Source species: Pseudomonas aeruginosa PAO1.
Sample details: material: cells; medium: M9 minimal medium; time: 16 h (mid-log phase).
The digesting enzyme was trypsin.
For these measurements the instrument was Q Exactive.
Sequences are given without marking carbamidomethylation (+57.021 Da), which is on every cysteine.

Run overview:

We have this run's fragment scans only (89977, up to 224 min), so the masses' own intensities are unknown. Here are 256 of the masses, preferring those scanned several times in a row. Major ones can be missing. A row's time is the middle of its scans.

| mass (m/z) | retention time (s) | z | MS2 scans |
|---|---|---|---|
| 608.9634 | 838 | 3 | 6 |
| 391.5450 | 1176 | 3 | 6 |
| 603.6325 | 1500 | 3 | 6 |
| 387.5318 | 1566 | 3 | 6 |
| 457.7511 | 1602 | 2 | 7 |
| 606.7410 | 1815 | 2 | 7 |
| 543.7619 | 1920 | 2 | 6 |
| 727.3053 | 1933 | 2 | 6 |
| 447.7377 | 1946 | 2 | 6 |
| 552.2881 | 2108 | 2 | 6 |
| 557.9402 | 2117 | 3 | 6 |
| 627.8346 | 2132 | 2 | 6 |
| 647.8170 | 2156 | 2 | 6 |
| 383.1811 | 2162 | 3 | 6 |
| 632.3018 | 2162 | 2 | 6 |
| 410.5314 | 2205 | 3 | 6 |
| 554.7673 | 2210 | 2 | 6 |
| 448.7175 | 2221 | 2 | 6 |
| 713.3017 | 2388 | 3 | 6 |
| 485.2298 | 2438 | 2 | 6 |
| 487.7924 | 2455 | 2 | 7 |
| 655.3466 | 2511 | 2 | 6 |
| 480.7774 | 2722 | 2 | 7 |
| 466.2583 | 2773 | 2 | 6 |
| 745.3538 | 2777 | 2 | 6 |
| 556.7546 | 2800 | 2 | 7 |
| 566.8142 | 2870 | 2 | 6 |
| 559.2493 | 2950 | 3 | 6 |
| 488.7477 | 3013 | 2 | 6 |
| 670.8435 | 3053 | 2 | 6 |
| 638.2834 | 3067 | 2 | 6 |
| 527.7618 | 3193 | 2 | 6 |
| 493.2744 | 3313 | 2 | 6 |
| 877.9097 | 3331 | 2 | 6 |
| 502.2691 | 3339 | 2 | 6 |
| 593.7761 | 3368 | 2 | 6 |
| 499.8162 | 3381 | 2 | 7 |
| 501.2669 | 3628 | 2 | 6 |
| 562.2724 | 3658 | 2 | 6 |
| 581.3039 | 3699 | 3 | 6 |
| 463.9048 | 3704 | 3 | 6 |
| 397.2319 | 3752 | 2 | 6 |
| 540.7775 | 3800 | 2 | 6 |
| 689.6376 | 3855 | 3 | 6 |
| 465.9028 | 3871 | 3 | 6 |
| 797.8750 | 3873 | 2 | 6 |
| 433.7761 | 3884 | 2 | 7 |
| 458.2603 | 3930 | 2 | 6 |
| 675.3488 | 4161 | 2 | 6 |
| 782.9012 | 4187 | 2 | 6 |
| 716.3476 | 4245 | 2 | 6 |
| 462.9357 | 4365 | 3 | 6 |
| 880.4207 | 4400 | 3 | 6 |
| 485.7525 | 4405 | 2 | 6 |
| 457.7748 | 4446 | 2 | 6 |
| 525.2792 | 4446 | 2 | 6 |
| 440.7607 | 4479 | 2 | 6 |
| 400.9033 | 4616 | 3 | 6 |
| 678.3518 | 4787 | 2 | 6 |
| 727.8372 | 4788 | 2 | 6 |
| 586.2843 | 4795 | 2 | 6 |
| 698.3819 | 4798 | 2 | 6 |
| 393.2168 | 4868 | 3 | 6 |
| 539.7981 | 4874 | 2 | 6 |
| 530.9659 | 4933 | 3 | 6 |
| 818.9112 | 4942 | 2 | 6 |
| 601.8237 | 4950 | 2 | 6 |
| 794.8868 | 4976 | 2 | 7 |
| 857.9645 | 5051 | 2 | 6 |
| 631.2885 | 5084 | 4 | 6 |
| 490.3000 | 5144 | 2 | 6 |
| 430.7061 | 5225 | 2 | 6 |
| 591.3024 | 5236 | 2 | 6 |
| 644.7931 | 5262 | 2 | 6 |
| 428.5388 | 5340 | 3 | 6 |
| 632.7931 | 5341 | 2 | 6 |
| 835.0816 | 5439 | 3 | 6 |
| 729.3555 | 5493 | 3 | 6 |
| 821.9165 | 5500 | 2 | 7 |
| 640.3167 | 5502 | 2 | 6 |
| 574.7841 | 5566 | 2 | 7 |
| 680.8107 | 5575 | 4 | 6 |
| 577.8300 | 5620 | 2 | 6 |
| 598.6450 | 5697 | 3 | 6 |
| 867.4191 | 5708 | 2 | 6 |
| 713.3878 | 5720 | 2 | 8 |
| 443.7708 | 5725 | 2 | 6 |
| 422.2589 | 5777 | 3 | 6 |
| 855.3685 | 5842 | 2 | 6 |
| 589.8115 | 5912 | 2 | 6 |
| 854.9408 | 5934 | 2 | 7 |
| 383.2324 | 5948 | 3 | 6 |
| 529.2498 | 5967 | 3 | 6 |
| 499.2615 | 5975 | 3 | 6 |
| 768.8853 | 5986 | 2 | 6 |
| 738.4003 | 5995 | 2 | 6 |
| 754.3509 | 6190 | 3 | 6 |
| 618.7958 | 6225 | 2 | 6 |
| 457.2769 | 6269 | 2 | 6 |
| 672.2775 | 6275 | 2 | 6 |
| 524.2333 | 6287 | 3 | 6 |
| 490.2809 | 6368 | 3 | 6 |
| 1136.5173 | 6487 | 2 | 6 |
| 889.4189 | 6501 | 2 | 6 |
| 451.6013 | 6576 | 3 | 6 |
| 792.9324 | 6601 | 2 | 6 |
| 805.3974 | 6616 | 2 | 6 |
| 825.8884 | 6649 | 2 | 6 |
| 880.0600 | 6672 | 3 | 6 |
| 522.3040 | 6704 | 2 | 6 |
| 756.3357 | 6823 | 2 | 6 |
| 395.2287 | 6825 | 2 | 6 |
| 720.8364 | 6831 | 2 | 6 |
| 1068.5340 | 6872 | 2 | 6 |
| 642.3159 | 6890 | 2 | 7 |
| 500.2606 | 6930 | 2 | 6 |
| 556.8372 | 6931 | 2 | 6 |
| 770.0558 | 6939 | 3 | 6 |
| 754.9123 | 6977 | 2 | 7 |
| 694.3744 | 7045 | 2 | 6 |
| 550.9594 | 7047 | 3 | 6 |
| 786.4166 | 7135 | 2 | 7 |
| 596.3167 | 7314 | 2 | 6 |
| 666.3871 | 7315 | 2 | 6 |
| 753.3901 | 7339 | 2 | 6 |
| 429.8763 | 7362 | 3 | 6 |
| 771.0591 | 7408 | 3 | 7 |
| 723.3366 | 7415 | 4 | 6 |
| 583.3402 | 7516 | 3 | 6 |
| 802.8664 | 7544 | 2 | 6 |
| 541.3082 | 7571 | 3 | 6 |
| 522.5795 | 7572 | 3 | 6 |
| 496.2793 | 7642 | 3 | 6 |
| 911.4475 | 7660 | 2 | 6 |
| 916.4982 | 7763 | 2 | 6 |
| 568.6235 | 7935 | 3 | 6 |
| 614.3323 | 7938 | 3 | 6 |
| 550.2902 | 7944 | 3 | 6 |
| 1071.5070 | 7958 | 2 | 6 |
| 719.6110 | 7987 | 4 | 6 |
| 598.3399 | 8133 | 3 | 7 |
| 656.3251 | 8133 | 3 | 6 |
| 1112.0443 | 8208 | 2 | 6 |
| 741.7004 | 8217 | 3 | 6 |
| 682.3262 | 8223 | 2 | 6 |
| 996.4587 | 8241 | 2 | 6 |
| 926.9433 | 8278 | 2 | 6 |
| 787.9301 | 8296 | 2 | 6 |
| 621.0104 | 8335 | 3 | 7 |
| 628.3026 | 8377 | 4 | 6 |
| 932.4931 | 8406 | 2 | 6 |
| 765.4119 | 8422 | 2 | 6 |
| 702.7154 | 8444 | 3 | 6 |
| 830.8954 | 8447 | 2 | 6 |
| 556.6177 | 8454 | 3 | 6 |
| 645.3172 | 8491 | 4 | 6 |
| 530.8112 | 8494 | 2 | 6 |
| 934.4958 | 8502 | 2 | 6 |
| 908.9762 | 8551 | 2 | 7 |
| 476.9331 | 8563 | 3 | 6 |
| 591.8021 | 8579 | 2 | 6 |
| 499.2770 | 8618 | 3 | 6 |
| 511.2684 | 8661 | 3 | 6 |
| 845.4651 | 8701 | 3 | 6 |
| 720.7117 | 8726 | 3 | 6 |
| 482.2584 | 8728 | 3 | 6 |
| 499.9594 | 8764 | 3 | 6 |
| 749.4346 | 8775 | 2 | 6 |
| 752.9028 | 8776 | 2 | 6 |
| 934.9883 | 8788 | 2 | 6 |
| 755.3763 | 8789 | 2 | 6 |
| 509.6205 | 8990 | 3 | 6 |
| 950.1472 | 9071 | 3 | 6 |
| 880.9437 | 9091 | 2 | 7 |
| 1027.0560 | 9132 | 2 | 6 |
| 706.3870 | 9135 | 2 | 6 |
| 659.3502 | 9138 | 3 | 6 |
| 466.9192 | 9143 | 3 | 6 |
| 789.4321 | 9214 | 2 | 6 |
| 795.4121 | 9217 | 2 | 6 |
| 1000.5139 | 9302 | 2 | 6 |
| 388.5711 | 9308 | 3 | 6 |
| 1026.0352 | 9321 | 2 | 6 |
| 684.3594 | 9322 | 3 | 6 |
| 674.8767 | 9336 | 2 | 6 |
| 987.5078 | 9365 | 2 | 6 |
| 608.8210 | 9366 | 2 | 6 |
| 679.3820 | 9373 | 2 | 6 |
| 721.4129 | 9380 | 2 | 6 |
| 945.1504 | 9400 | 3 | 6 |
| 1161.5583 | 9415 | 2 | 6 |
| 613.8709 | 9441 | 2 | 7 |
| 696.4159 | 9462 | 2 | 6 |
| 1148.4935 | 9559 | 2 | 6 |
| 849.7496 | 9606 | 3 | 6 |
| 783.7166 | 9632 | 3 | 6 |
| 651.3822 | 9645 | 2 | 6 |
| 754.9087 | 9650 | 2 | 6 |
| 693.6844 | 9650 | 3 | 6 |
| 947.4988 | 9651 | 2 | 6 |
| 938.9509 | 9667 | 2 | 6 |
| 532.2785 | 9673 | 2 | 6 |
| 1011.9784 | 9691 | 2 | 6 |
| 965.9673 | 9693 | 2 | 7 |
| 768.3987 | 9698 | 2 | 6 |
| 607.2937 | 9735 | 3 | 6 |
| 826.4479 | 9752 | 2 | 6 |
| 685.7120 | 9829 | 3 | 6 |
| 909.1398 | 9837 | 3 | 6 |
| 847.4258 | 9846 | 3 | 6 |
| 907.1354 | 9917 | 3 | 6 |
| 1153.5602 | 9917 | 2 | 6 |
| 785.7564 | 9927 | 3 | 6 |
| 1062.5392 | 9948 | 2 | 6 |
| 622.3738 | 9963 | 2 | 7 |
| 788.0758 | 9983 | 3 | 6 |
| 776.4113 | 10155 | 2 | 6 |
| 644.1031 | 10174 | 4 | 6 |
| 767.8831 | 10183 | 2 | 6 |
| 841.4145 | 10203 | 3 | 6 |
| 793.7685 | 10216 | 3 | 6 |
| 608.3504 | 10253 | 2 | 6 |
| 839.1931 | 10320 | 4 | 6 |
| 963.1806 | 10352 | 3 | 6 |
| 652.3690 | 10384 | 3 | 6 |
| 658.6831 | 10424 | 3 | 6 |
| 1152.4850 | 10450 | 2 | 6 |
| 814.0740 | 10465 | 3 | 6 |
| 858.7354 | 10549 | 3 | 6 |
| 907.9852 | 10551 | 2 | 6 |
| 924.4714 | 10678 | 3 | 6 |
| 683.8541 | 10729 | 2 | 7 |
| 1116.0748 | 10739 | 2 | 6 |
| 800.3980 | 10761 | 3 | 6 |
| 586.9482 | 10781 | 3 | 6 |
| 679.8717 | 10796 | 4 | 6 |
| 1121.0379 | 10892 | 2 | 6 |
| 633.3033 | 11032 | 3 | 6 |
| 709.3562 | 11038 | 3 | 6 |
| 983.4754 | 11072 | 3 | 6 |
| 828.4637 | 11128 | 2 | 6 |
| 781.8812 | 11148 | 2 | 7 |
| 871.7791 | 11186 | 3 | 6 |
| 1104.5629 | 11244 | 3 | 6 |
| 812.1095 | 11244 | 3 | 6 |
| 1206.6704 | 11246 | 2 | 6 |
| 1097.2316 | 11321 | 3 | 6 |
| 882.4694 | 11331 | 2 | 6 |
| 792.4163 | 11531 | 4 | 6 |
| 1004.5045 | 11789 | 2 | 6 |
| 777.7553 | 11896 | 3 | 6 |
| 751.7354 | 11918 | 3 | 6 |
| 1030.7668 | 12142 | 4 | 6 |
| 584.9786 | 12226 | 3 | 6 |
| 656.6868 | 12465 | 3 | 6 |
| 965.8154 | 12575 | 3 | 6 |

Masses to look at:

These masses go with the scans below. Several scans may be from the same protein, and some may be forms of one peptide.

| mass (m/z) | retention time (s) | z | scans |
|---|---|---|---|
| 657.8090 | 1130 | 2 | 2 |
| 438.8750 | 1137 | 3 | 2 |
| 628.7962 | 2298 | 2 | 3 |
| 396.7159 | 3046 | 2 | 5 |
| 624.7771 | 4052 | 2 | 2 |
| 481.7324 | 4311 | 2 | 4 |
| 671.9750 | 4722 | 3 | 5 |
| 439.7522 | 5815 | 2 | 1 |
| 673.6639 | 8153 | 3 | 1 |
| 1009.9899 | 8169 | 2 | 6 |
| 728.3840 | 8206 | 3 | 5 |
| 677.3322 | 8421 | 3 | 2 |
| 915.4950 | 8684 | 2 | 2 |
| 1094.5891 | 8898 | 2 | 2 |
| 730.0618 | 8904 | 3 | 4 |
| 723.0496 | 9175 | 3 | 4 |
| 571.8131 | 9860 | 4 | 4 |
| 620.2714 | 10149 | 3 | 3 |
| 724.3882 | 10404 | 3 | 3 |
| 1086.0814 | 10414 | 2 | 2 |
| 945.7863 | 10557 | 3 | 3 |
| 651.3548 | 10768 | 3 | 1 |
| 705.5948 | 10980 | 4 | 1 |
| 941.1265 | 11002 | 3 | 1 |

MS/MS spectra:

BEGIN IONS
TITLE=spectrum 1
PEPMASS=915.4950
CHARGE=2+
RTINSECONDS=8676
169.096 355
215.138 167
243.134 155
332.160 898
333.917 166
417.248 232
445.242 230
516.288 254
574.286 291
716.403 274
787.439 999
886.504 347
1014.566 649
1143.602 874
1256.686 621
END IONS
Interpretation: LEPAYIEQVATVGNAVR (confidence 0.99)
Peaks accounted for: y8 787.44 | internal PAY 332.16 | y11 1143.60 | y10 1014.57 | y12 1256.69 | internal PA 169.10 | y9 886.50 | b5 574.29 | y7 716.40 | y5 516.29 | internal PAYI 445.24 | a2 215.14 | b2 243.13

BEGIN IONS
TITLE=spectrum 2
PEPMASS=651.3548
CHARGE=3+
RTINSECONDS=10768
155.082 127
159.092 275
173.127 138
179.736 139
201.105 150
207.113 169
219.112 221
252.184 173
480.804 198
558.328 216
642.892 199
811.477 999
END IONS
Interpretation: AQAPFAGQWALPGVLVNGR (confidence 0.60)
Peaks accounted for: y8 811.48 | W immonium 159.09 | internal FA 219.11 | y5 558.33 | internal PG 155.08

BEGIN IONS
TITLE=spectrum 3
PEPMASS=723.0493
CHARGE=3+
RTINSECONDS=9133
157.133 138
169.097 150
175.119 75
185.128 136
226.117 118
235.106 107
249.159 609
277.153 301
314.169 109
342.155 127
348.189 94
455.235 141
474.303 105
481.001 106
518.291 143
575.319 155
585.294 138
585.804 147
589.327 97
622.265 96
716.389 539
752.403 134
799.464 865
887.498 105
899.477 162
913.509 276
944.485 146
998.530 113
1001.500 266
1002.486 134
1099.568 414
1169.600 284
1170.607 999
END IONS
Interpretation: FGHLPTVFVPAGPMPTGISNK (confidence 0.99)
Peaks accounted for: y7 716.39 | y12 1169.60 | y18++ 913.51 | y10 1001.50 | b8 899.48 | y9 944.49 | y5 518.29 | b4 455.24 | y12++ 585.29 | b20-NH3++ 1002.49 | b7 752.40 | b3 342.16 | internal PAG 226.12 | b9 998.53 | y3 348.19
Probably co-isolated: LYAGENPLDVLSR, charge 2, m/z 723.88; its peaks: y1 175.12 | b2 277.15 | y4 474.30 | y5 589.33 | y7 799.46 | y10 1099.57 | y11 1170.61

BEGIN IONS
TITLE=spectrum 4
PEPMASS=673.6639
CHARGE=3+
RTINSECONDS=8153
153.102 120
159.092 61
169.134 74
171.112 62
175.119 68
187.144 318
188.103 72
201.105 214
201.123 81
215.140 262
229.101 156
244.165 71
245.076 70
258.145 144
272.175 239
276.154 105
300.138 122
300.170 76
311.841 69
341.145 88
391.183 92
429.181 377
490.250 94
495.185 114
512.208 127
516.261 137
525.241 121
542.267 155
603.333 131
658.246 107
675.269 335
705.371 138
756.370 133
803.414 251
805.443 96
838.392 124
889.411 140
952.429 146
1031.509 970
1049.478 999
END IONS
Interpretation: LTPENGNYVPMAEIVDEK (confidence 0.90)
Peaks accounted for: y9 1031.51 | internal PMAE 429.18 | internal PENGNY 675.27 | a2 187.14 | b2 215.14 | y7 803.41 | internal PMAEI 542.27 | y2-H2O 258.15 | b8 889.41 | y9++ 516.26 | y5 603.33 | internal PENGN 512.21 | internal PMA 300.14 | y2 276.15 | y4 490.25 | y3 391.18 | internal PEN 341.15

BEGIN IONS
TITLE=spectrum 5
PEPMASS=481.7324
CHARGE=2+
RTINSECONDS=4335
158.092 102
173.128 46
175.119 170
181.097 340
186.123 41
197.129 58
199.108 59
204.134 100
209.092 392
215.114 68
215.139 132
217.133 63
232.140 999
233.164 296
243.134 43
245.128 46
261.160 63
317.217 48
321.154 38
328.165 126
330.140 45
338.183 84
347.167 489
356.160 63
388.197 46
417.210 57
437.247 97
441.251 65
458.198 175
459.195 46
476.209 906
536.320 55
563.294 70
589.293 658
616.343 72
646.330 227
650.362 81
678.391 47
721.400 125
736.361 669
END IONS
Interpretation: EPFLEDGR (confidence 0.99)
Peaks accounted for: y2 232.14 | y4 476.21 | y6 736.36 | y5 589.29 | y3 347.17 | b2-H2O 209.09 | internal FL-CO 233.16 | y4-H2O 458.20 | y1 175.12 | internal LE-CO 215.14 | y1-NH3 158.09 | y2-NH3 215.11 | b3-H2O 356.16 | internal PF-CO 217.13 | internal FL 261.16 | a2 199.11 | y7++ 417.21 | internal PF 245.13 | y3-NH3 330.14 | internal LE 243.13

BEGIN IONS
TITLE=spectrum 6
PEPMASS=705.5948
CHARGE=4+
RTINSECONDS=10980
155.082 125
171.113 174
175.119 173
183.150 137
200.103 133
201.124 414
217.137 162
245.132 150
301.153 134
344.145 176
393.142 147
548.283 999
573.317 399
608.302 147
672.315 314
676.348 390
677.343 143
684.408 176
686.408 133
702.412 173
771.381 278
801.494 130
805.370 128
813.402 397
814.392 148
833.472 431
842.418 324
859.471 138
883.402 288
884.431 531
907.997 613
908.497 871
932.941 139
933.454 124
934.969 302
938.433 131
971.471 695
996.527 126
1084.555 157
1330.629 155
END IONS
Interpretation: LMNQANVAIVSAYNDMLSAHQPFER (confidence 0.99)
Peaks accounted for: y4 548.28 | y8 971.47 | y7 884.43 | internal LS 201.12 | y6 813.40 | y5 676.35 | b8 842.42 | b6 672.32 | y15++ 883.40 | b7 771.38 | internal VA 171.11 | y1 175.12 | a2 217.14 | y9 1084.56 | y11 1330.63 | b2 245.13 | internal YND 393.14 | y10++ 608.30 | y16++ 932.94 | internal QA 200.10

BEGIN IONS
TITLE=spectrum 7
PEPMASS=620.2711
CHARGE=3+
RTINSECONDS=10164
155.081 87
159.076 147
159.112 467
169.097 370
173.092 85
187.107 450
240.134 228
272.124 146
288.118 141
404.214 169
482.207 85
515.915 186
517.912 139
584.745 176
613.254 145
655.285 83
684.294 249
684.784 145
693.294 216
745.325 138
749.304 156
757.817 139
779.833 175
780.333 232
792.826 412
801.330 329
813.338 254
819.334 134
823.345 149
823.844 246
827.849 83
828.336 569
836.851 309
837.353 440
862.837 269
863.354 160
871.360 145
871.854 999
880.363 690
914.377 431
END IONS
Interpretation: unknown

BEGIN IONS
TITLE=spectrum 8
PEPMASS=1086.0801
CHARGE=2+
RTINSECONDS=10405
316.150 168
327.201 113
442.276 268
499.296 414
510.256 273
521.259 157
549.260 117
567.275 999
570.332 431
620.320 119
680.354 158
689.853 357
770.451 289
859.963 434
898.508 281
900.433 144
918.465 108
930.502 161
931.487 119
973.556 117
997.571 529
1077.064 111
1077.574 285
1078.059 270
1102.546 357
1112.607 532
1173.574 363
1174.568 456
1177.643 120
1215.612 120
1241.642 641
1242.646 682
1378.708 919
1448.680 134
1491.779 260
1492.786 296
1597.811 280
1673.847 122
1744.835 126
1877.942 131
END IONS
Interpretation: [Gln->pyro-Glu]-QLLDGGLLHEDVQTVAGPGLR (confidence 0.99)
Peaks accounted for: b6 567.28 | y13 1378.71 | y12 iso1 1242.65 | y12 1241.64 | y11 1112.61 | y10 997.57 | b11 1174.57 | y17++ 859.96 | y6 570.33 | y5 499.30 | y13++ 689.85 | y14 iso1 1492.79 | y8 770.45 | p-NH3++ 1077.57 | y9 898.51 | b5 510.26 | y4 442.28 | y14 1491.78 | b9 930.50 | b7 680.35 | b6-H2O 549.26 | p-H2O++ 1077.06

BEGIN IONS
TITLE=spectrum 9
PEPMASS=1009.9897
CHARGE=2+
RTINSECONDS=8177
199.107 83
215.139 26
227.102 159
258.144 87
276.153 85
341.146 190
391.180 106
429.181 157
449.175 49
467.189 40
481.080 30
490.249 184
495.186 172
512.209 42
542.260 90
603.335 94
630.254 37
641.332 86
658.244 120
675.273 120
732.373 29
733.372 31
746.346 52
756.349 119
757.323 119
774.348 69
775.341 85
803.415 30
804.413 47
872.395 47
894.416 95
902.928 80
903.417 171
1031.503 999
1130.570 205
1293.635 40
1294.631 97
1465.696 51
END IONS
The same neutral mass as scan 4, in a different charge state and at about the same time. Shared peaks include that scan's b2, y2, y3, y4, y5, y7 and y9.
Interpretation: LTPENGNYVPMAEIVDEK (confidence 0.99)
Peaks accounted for: y9 1031.50 | y10 1130.57 | internal PEN 341.15 | y4 490.25 | internal PE 227.10 | internal PMAE 429.18 | internal PENGNY 675.27 | y3 391.18 | y16-NH3++ 894.42 | y5 603.34 | internal PMAEI 542.26 | y2-H2O 258.14 | internal PMAEIV 641.33 | y2 276.15 | internal TP 199.11 | y16++ 902.93 | internal NGNY 449.18 | internal PENGN 512.21 | y11 1293.64 | y7 803.42 | y6 732.37 | b2 215.14

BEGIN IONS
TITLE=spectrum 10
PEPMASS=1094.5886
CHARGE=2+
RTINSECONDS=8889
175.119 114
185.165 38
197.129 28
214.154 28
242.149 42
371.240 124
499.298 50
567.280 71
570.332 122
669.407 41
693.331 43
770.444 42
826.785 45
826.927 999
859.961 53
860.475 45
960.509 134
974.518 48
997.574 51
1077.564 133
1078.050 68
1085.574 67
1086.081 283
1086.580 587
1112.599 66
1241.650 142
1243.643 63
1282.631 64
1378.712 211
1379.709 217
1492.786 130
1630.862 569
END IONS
Against scan 8, this peptide measures about 17.02 Da heavier. The peaks in common include that scan's y5, y6, y8, y10, y11, y12, y13 and y17++.
Interpretation: QLLDGGLLHEDVQTVAGPGLR (confidence 0.99)
Peaks accounted for: p-NH3++ iso1 1086.58 | p-NH3++ 1086.08 | y13 iso1 1379.71 | y13 1378.71 | y12 1241.65 | y6 570.33 | y1 175.12 | b6-NH3 567.28 | p-H2O++ 1085.57 | y11 1112.60 | y17++ 859.96 | y10 997.57 | y5 499.30 | y8 770.44 | b2 242.15 | y7 669.41 | a2 214.15

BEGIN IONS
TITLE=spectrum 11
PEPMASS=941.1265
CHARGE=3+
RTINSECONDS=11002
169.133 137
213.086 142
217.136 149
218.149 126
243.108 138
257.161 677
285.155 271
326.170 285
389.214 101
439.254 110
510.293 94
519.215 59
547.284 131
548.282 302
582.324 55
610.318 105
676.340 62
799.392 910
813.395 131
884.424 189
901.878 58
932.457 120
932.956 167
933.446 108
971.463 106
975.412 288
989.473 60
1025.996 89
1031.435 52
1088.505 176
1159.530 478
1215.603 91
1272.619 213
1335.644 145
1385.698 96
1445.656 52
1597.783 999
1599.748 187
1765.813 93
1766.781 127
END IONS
Interpretation: LMNQANVAIVSAYNDMLSAHQPFER as its M+2 isotope (confidence 0.85)
Peaks accounted for: y4 548.28 | y7 884.42 | a2 217.14 | y6 813.40 | y8 971.46 | y15 1765.81 | y10 1215.60 | y5 676.34 | y17++ 989.47

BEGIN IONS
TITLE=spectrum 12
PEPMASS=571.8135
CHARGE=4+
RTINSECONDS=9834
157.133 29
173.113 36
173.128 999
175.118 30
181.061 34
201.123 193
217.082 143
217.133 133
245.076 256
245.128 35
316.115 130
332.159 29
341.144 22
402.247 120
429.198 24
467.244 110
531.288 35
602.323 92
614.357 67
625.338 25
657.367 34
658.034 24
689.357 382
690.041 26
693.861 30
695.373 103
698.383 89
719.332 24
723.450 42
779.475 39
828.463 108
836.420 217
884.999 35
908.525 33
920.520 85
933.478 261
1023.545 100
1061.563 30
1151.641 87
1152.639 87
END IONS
Interpretation: SLDEAILRPLDKPFSAEGGLR (confidence 0.99)
Peaks accounted for: a2 173.13 | y7 689.36 | y9 933.48 | internal DE 245.08 | y8 836.42 | b2 201.12 | internal DE-CO 217.08 | internal PF-CO 217.13 | internal DEA 316.12 | y4 402.25 | y9++ 467.24 | y15++ 828.46 | y19+++ 695.37 | y6 602.32 | internal PLDKPF 698.38 | y17++ 920.52 | y3++ 173.11 | y16++ 885.00 | internal PF 245.13 | y5 531.29 | y10 1061.56 | y13++ 693.86 | y1 175.12 | internal PFS 332.16 | internal LDEA 429.20

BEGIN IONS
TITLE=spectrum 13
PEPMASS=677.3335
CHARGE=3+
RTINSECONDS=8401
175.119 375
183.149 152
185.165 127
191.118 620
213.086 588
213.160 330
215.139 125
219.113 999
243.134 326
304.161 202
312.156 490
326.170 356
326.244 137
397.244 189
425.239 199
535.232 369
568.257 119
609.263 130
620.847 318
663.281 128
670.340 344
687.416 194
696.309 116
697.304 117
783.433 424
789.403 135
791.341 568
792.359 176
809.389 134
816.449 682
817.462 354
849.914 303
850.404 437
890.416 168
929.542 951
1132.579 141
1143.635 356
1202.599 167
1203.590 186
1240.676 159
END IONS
Interpretation: FALPFDHAQLVQQACER (confidence 0.99)
Peaks accounted for: b2 219.11 | a2 191.12 | y6 791.34 | y1 175.12 | y4 535.23 | y11++ 670.34 | y14++ 849.91 | y2 304.16 | y13-H2O++ 792.36 | y7 890.42 | y10 1202.60 | y5 663.28 | internal PFDHAQ 696.31

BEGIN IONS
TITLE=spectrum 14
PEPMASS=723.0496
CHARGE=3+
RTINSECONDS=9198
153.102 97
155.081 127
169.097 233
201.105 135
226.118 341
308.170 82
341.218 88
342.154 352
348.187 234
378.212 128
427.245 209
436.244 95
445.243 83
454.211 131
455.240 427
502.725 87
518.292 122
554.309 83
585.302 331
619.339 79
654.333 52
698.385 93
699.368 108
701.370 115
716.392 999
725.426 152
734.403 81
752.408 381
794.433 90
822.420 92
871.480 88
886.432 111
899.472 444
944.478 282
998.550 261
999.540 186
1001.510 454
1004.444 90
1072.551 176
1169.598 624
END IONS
Same precursor as scan 3. Shared peaks include that scan's b9, y3, y5, y7, y9, y10, y12 and y12++.
Interpretation: FGHLPTVFVPAGPMPTGISNK (confidence 0.99)
Peaks accounted for: y7 716.39 | y12 1169.60 | y10 1001.51 | b8 899.47 | b4 455.24 | b7 752.41 | b3 342.15 | internal PAG 226.12 | y12++ 585.30 | y9 944.48 | b9 998.55 | y3 348.19 | internal PA 169.10 | a4 427.25 | y11 1072.55 | internal PAGPM 454.21 | internal GP 155.08 | y5 518.29 | y7-NH3 699.37 | y7-H2O 698.39 | a8 871.48 | internal PTVF 445.24 | internal GHL 308.17 | b7-H2O 734.40 | y6 619.34

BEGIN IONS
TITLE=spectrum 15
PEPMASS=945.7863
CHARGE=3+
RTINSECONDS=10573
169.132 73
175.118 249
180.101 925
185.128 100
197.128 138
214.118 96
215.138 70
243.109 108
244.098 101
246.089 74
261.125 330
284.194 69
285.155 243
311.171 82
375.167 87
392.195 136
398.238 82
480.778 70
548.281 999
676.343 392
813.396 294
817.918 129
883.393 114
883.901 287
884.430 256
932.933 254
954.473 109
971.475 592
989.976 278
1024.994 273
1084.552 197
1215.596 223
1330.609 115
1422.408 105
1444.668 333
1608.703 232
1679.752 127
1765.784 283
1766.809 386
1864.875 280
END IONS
Against scan 6, the neutral mass is about 15.99 Da heavier. Shared peaks include scan 6's y5, y6, y7, y8, y9, y11, y15++ and y16++. Shifted by that mass: scan 6's b2 to 261.13.
Interpretation: LM[Oxidation]NQANVAIVSAYNDMLSAHQPFER (confidence 0.99)
Peaks accounted for: y4 548.28 | y8 971.48 | y5 676.34 | y12 1444.67 | b2 261.13 | y6 813.40 | y15 1765.78 | b17 1864.88 | y18++ 1024.99 | y7 884.43 | y16++ 932.93 | y1 175.12 | internal ANV 285.16 | y10 1215.60 | y9 1084.55 | b2-CH4SO 197.13 | y11 1330.61 | y15++ 883.39 | b9-NH3 954.47 | internal NQ 243.11 | internal AI 185.13 | internal NV 214.12 | b3 375.17 | internal NVAI 398.24 | b3-CH4SO 311.17 | internal VAI 284.19

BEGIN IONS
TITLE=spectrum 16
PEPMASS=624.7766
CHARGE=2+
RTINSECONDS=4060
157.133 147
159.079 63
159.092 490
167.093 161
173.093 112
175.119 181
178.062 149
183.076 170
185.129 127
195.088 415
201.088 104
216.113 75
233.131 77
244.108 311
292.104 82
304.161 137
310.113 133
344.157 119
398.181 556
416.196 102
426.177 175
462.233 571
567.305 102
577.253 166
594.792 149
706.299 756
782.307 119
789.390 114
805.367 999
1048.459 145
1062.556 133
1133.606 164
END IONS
Interpretation: EAGWVEDTGER (confidence 0.99)
Peaks accounted for: y7 805.37 | y6 706.30 | y4 462.23 | W immonium 159.09 | internal GW 244.11 | y1 175.12 | b4-H2O 426.18 | b2-H2O 183.08 | y5 577.25 | y9 1048.46 | y2 304.16 | y3-NH3 344.16 | a2 173.09 | b2 201.09 | internal GW-CO 216.11

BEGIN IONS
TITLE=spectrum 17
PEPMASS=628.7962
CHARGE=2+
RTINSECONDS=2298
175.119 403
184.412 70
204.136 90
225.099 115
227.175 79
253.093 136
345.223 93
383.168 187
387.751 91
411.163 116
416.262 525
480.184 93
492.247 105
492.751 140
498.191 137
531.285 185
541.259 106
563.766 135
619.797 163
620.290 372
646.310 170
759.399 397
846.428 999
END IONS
Interpretation: SADHSLDDAAVR (confidence 0.99)
Peaks accounted for: y8 846.43 | y4 416.26 | y1 175.12 | y7 759.40 | p-NH3++ 620.29 | a4 383.17 | y5 531.29 | y6 646.31 | p-H2O++ 619.80 | b5 498.19 | internal DH 253.09 | b4 411.16 | internal HS 225.10 | y9++ 492.25 | y3 345.22 | b5-H2O 480.18

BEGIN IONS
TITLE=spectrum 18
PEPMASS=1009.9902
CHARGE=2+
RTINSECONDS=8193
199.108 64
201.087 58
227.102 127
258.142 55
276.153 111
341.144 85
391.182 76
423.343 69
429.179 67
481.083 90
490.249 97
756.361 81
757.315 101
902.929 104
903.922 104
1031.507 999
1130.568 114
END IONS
Same precursor as scan 9 and at about the same time. Recurring here: scan 9's y2, y3, y4, y9, y10 and y16++.
Interpretation: LTPENGNYVPMAEIVDEK (confidence 0.90)
Peaks accounted for: y9 1031.51 | internal PE 227.10 | y10 1130.57 | y2 276.15 | y16++ 902.93 | y4 490.25 | internal PEN 341.14 | y3 391.18 | internal PMAE 429.18 | internal TP 199.11 | internal AE 201.09 | y2-H2O 258.14

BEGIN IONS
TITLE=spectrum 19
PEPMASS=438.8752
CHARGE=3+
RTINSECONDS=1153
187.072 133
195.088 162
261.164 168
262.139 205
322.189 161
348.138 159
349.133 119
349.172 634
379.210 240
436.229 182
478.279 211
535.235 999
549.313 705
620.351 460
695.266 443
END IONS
Interpretation: LAHGVAACGESDK (confidence 0.99)
Peaks accounted for: y5 535.24 | b6 549.31 | y3 349.17 | b7 620.35 | y6 695.27 | b4 379.21 | b5 478.28 | y2 262.14 | internal HG 195.09 | b3 322.19 | y6++ 348.14 | internal GE 187.07

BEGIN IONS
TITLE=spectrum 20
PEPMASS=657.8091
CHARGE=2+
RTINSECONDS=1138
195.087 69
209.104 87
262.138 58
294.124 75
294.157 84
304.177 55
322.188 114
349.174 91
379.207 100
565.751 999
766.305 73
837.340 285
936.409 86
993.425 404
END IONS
The same neutral mass as scan 19, in a different charge state and at about the same time. The peaks in common include scan 19's b3, b4, y2 and y3.
Interpretation: LAHGVAACGESDK (confidence 0.99)
Peaks accounted for: y11++ 565.75 | y10 993.43 | y8 837.34 | b3 322.19 | b4 379.21 | y3 349.17 | internal AH 209.10 | y9 936.41 | internal HGV 294.16 | y7 766.31 | internal HG 195.09 | y2 262.14 | b3-H2O 304.18

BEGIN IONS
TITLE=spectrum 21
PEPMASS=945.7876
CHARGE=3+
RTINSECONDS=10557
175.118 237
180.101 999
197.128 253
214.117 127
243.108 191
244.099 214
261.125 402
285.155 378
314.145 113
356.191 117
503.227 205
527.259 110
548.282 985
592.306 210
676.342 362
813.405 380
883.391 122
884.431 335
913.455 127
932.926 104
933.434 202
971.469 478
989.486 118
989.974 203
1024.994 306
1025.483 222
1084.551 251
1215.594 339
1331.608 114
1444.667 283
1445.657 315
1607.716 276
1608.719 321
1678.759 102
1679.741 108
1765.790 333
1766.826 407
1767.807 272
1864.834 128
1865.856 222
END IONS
Same precursor as scan 15 and at about the same time. Shared peaks include that scan's y8, y9, y10, y12, y15, y15++, y16++ and y18++.
Interpretation: LM[Oxidation]NQANVAIVSAYNDMLSAHQPFER (confidence 0.99)
Peaks accounted for: y4 548.28 | y8 971.47 | b2 261.13 | y6 813.41 | internal ANV 285.16 | y5 676.34 | y10 1215.59 | y7 884.43 | y15 1765.79 | y13 iso1 1608.72 | y18++ 1024.99 | y12 1444.67 | y13 1607.72 | b2-CH4SO 197.13 | y9 1084.55 | y1 175.12 | b4 503.23 | y16++ iso1 933.43 | internal NQ 243.11 | y16 1864.83 | internal NV 214.12 | y15++ 883.39 | y17++ 989.49 | internal ANVA 356.19 | internal NQA 314.15 | y16++ 932.93 | y14 1678.76

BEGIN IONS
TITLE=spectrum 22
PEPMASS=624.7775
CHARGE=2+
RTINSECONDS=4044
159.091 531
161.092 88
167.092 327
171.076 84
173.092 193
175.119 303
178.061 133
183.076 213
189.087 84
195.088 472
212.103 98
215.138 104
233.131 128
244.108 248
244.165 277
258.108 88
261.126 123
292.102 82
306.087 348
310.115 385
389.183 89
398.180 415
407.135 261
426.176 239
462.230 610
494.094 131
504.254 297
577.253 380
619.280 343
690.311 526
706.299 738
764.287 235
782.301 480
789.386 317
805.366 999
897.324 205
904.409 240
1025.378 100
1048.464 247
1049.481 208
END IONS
The same precursor as scan 16 and at about the same time. Recurring here: scan 16's y1, y4, y5, y6, y7 and y9.
Interpretation: EAGWVEDTGER (confidence 0.99)
Peaks accounted for: y7 805.37 | y6 706.30 | y4 462.23 | W immonium 159.09 | y5 577.25 | y1 175.12 | y9 1048.46 | b4-H2O 426.18 | b2-H2O 183.08 | a2 173.09 | b3 258.11
Probably co-isolated: M[Oxidation]IQTQSM[Oxidation]LDVADNSGAR, charge 3, m/z 623.62; its peaks: b2 261.13 | b3 389.18 | y5 504.25 | y6 619.28 | y7 690.31 | y8 789.39 | y9 904.41

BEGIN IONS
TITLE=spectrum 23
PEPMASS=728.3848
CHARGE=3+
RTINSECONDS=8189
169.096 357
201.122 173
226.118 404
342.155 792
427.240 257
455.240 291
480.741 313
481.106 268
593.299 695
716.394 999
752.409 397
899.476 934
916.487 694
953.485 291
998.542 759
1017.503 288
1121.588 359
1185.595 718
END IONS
Against scan 14, the neutral mass is about 16.01 Da heavier. Shared peaks include scan 14's b3, b4, b7, b8, b9 and y7. Shifted by that mass, divided by the ion's charge: scan 14's y10 to 1017.50, y12 to 1185.60, y12++ to 593.30.
Interpretation: FGHLPTVFVPAGPM[Oxidation]PTGISNK (confidence 0.90)
Peaks accounted for: y7 716.39 | b8 899.48 | b3 342.16 | b9 998.54 | y12 1185.60 | y12++ 593.30 | internal PAG 226.12 | b7 752.41 | y12-CH4SO 1121.59 | internal PA 169.10 | y9++ 480.74 | b4 455.24 | y10 1017.50 | internal TV 201.12

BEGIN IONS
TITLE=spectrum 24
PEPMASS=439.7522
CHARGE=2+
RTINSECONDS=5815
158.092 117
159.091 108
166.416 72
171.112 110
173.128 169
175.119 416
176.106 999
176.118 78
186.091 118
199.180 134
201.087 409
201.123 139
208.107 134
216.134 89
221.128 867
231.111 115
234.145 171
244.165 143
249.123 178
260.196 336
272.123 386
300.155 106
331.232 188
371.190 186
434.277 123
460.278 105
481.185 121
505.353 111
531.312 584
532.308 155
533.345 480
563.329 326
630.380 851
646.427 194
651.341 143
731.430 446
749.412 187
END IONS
Interpretation: FTVAEALK (confidence 0.99)
Peaks accounted for: a2 221.13 | y6 630.38 | y5 531.31 | y7 731.43 | internal AEA 272.12 | y2 260.20 | y3 331.23 | internal VAEA 371.19 | b2 249.12 | b2-H2O 231.11 | internal VAE 300.16 | y4 460.28

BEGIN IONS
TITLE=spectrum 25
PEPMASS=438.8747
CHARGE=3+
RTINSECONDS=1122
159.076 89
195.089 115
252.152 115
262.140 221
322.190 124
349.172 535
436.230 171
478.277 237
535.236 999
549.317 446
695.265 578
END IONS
The same neutral mass as scan 20, in a different charge state and at about the same time. Recurring here: that scan's b3, y2 and y3.
Interpretation: LAHGVAACGESDK (confidence 0.99)
Peaks accounted for: y5 535.24 | y6 695.27 | y3 349.17 | b6 549.32 | b5 478.28 | y2 262.14 | b3 322.19 | internal HG 195.09

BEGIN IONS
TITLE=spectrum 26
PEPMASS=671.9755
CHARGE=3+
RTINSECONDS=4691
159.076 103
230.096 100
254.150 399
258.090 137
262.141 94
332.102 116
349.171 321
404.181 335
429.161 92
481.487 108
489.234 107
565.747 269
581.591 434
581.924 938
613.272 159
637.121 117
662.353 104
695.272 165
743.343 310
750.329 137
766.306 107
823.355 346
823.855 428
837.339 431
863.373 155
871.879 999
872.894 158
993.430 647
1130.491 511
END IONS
Relative to scan 19, this peptide measures about 699.30 Da heavier. The peaks in common include that scan's y2, y3 and y6.
Interpretation: GTLPCGNLAHGVAACGESDK (confidence 0.99)
Peaks accounted for: y17++ 871.88 | y10 993.43 | y11 1130.49 | y17+++ 581.59 | y8 837.34 | y16++ iso1 823.86 | b3-H2O 254.15 | y16++ 823.36 | y3 349.17 | y15++ 743.34 | y11++ 565.75 | y6 695.27 | internal PCGNLA 613.27 | y17-NH3++ 863.37 | internal PC 258.09 | internal CGN 332.10 | y7 766.31 | b2 159.08 | internal PC-CO 230.10 | y2 262.14

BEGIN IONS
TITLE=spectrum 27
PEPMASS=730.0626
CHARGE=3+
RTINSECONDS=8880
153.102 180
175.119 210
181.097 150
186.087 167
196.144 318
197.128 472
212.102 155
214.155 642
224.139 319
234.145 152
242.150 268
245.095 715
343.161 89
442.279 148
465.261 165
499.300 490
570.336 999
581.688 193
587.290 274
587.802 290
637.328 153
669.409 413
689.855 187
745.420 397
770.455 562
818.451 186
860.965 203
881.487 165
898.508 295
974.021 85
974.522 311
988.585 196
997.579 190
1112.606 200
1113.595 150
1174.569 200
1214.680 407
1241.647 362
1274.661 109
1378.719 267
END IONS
The same neutral mass as scan 10, in a different charge state and at about the same time. The peaks in common include scan 10's y5, y6, y7, y8, y10, y11, y12 and y13.
Interpretation: QLLDGGLLHEDVQTVAGPGLR (confidence 0.99)
Peaks accounted for: y6 570.34 | a2 214.16 | y8 770.46 | y5 499.30 | y7 669.41 | y12 1241.65 | b2-H2O 224.14 | y9 898.51 | b11-H2O++ 587.29 | b2 242.15 | y13 1378.72 | y1 175.12 | y11 1112.61 | b11-NH3 1174.57 | y10 997.58 | y13++ 689.86 | y9-NH3 881.49 | b9-H2O++ 465.26 | internal GPG 212.10 | b12-NH3++ 637.33 | y4 442.28 | internal DVQ 343.16 | y19++ 974.02

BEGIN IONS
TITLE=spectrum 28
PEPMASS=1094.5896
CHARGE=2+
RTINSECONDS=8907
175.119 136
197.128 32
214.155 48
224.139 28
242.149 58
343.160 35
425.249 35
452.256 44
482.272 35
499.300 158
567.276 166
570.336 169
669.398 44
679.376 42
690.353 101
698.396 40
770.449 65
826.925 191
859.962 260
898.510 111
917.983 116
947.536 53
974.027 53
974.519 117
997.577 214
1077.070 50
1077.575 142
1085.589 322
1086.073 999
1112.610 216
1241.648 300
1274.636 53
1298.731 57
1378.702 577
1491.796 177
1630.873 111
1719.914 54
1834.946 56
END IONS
The same neutral mass as scan 27, in a different charge state and at about the same time. The peaks in common include that scan's y7, y8, y9, y10, y11, y12, y13 and y19++.
Interpretation: QLLDGGLLHEDVQTVAGPGLR (confidence 0.99)
Peaks accounted for: p-NH3++ 1086.07 | y13 1378.70 | p-H2O++ 1085.59 | y12 1241.65 | y17++ 859.96 | y11 1112.61 | y10 997.58 | y14 1491.80 | y6 570.34 | b6-NH3 567.28 | y5 499.30 | y1 175.12 | y9 898.51 | y8 770.45 | b2 242.15 | y19++ 974.03 | b9 947.54 | a2 214.16 | y7 669.40 | b4-H2O 452.26 | b7-H2O 679.38 | y5-NH3 482.27 | y4-NH3 425.25 | internal DVQ 343.16 | b2-H2O 224.14

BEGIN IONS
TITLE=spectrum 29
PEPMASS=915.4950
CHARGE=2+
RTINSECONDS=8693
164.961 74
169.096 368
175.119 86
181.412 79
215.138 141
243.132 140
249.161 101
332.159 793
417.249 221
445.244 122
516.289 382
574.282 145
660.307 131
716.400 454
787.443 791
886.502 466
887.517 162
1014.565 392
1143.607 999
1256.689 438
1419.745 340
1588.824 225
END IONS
The same precursor as scan 1 and at about the same time. Recurring here: that scan's b5, y5, y7, y8, y9, y10, y11 and y12.
Interpretation: LEPAYIEQVATVGNAVR (confidence 0.99)
Peaks accounted for: y11 1143.61 | internal PAY 332.16 | y8 787.44 | y9 886.50 | y7 716.40 | y12 1256.69 | y10 1014.57 | y5 516.29 | internal PA 169.10 | y13 1419.75 | b5 574.28 | a2 215.14 | b2 243.13 | internal PAYI 445.24 | y1 175.12

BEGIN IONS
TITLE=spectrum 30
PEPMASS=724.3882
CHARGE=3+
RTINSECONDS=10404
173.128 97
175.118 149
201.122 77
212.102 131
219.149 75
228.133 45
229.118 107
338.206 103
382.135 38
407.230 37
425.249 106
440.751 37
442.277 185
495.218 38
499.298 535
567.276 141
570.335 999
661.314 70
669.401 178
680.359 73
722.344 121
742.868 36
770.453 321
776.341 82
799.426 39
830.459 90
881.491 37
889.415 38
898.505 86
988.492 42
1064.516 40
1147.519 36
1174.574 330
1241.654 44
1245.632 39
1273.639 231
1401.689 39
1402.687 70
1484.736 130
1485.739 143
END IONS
The same neutral mass as scan 8, in a different charge state and at about the same time. The peaks in common include scan 8's b7, b11, y4, y5, y6, y8, y9 and y12.
Interpretation: [Gln->pyro-Glu]-QLLDGGLLHEDVQTVAGPGLR (confidence 0.99)
Peaks accounted for: y6 570.34 | y5 499.30 | b11 1174.57 | y8 770.45 | b12 1273.64 | y4 442.28 | y7 669.40 | y1 175.12 | b14-H2O iso1 1485.74 | b6 567.28 | internal GPG 212.10 | b14-H2O 1484.74 | internal LD 229.12 | y4-NH3 425.25 | b3 338.21 | internal TV-CO 173.13 | y9 898.51 | internal TV 201.12 | b7 680.36 | internal VQ 228.13 | y12 1241.65 | b13 1401.69 | internal HED 382.14 | internal LHED 495.22 | y9-H2O++ 440.75 | b14-H2O++ 742.87

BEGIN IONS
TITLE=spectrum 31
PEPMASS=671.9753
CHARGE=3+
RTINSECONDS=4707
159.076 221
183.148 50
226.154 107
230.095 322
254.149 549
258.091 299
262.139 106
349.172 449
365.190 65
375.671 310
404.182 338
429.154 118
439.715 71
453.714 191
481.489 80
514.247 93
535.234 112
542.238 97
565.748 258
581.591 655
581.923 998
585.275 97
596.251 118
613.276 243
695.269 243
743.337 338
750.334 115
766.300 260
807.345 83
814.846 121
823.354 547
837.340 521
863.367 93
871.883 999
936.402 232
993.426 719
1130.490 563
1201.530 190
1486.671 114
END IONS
The same precursor as scan 26 and at about the same time. The peaks in common include that scan's y8, y10, y11, y11++, y15++, y16++, y17++ and y17+++.
Interpretation: GTLPCGNLAHGVAACGESDK (confidence 0.99)
Peaks accounted for: y17++ 871.88 | y17+++ iso1 581.92 | y10 993.43 | y17+++ 581.59 | y11 1130.49 | b3-H2O 254.15 | y16++ 823.35 | y8 837.34 | y3 349.17 | y15++ 743.34 | internal PC-CO 230.10 | internal PC 258.09 | y7 766.30 | y11++ 565.75 | y6 695.27 | internal PCGNLA 613.28 | y9 936.40 | b2 159.08 | y12 1201.53 | y16-NH3++ 814.85 | internal PCGN 429.15 | y5 535.23 | y2 262.14 | internal PCGNL 542.24 | y17-NH3++ 863.37 | internal AHGV 365.19

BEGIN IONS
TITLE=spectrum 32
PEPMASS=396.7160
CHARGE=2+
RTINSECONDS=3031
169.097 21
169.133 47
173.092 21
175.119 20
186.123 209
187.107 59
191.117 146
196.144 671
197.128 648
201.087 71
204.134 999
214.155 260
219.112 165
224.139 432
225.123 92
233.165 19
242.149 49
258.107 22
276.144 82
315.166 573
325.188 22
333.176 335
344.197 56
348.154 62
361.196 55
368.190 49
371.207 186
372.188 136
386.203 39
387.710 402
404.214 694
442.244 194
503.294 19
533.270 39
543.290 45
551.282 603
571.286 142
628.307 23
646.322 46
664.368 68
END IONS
Interpretation: QLFAEGK (confidence 0.99)
Peaks accounted for: y2 204.13 | y4 404.21 | y5 551.28 | y3-H2O 315.17 | b2-H2O 224.14 | p-H2O++ 387.71 | y3 333.18 | a2 214.16 | y2-H2O 186.12 | b4-H2O 442.24 | b3-H2O 371.21 | internal FA 219.11 | internal FA-CO 191.12 | b5-H2O 571.29 | b3-NH3 372.19 | b2-NH3 225.12 | y5++ 276.14 | internal AE 201.09 | y6 664.37 | internal FAE 348.15 | y2-NH3 187.11 | b2 242.15 | b6 646.32 | y5-H2O 533.27 | y4-H2O 386.20 | b6-H2O 628.31 | internal AEG 258.11 | internal AE-CO 173.09

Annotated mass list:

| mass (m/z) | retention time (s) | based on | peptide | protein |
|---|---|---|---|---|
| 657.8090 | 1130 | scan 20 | LAHGVAACGESDK | edd |
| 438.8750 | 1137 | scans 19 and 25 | LAHGVAACGESDK | edd |
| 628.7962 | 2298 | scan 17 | SADHSLDDAAVR | Nudix hydrolase domain-containing protein (Q9HUP7) |
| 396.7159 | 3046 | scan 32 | QLFAEGK | edd |
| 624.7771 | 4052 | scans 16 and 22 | EAGWVEDTGER | Nudix hydrolase domain-containing protein (Q9HUP7) |
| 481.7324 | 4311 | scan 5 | EPFLEDGR | edd |
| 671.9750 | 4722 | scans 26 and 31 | GTLPCGNLAHGVAACGESDK | edd |
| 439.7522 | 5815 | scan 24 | FTVAEALK | Nudix hydrolase domain-containing protein (Q9HUP7) |
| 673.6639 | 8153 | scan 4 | LTPENGNYVPMAEIVDEK | edd |
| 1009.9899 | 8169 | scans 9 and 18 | LTPENGNYVPMAEIVDEK | edd |
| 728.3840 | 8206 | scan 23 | FGHLPTVFVPAGPM[Oxidation]PTGISNK | edd |
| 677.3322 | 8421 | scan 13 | FALPFDHAQLVQQACER | Nudix hydrolase domain-containing protein (Q9HUP7) |
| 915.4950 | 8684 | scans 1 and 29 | LEPAYIEQVATVGNAVR | Nudix hydrolase domain-containing protein (Q9HUP7) |
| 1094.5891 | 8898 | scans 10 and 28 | QLLDGGLLHEDVQTVAGPGLR | edd |
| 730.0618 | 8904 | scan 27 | QLLDGGLLHEDVQTVAGPGLR | edd |
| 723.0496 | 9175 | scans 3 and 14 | FGHLPTVFVPAGPMPTGISNK | edd |
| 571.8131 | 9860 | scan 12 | SLDEAILRPLDKPFSAEGGLR | edd |
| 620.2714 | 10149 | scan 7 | no label | - |
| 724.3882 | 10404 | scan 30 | [Gln->pyro-Glu]-QLLDGGLLHEDVQTVAGPGLR | edd |
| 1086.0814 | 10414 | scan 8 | [Gln->pyro-Glu]-QLLDGGLLHEDVQTVAGPGLR | edd |
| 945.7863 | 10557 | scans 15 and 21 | LM[Oxidation]NQANVAIVSAYNDMLSAHQPFER | edd |
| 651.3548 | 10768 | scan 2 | AQAPFAGQWALPGVLVNGR (uncertain) | Nudix hydrolase domain-containing protein (Q9HUP7), if the peptide is right |
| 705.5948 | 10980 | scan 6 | LMNQANVAIVSAYNDMLSAHQPFER | edd |
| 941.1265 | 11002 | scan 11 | LMNQANVAIVSAYNDMLSAHQPFER as its M+2 isotope | edd |

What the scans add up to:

- Scans 1, 13, 16, 17, 22, 24 and 29: 5 peptides of Nudix hydrolase domain-containing protein (PA4916, Q9HUP7). These scans cover residues 50-61, 69-85, 124-140, 159-166 and 190-200 of its 231 residues. Scan 2 may belong here too.
- Scans 3, 4, 5, 6, 8, 9, 10, 11, 12, 14, 15, 18, 19, 20, 21, 23, 25, 26, 27, 28, 30, 31 and 32: 9 peptides of Phosphogluconate dehydratase (edd, P31961). These scans cover residues 38-57, 62-86, 168-188, 195-201, 268-285, 359-379, 384-391 and 401-421 of its 608 residues.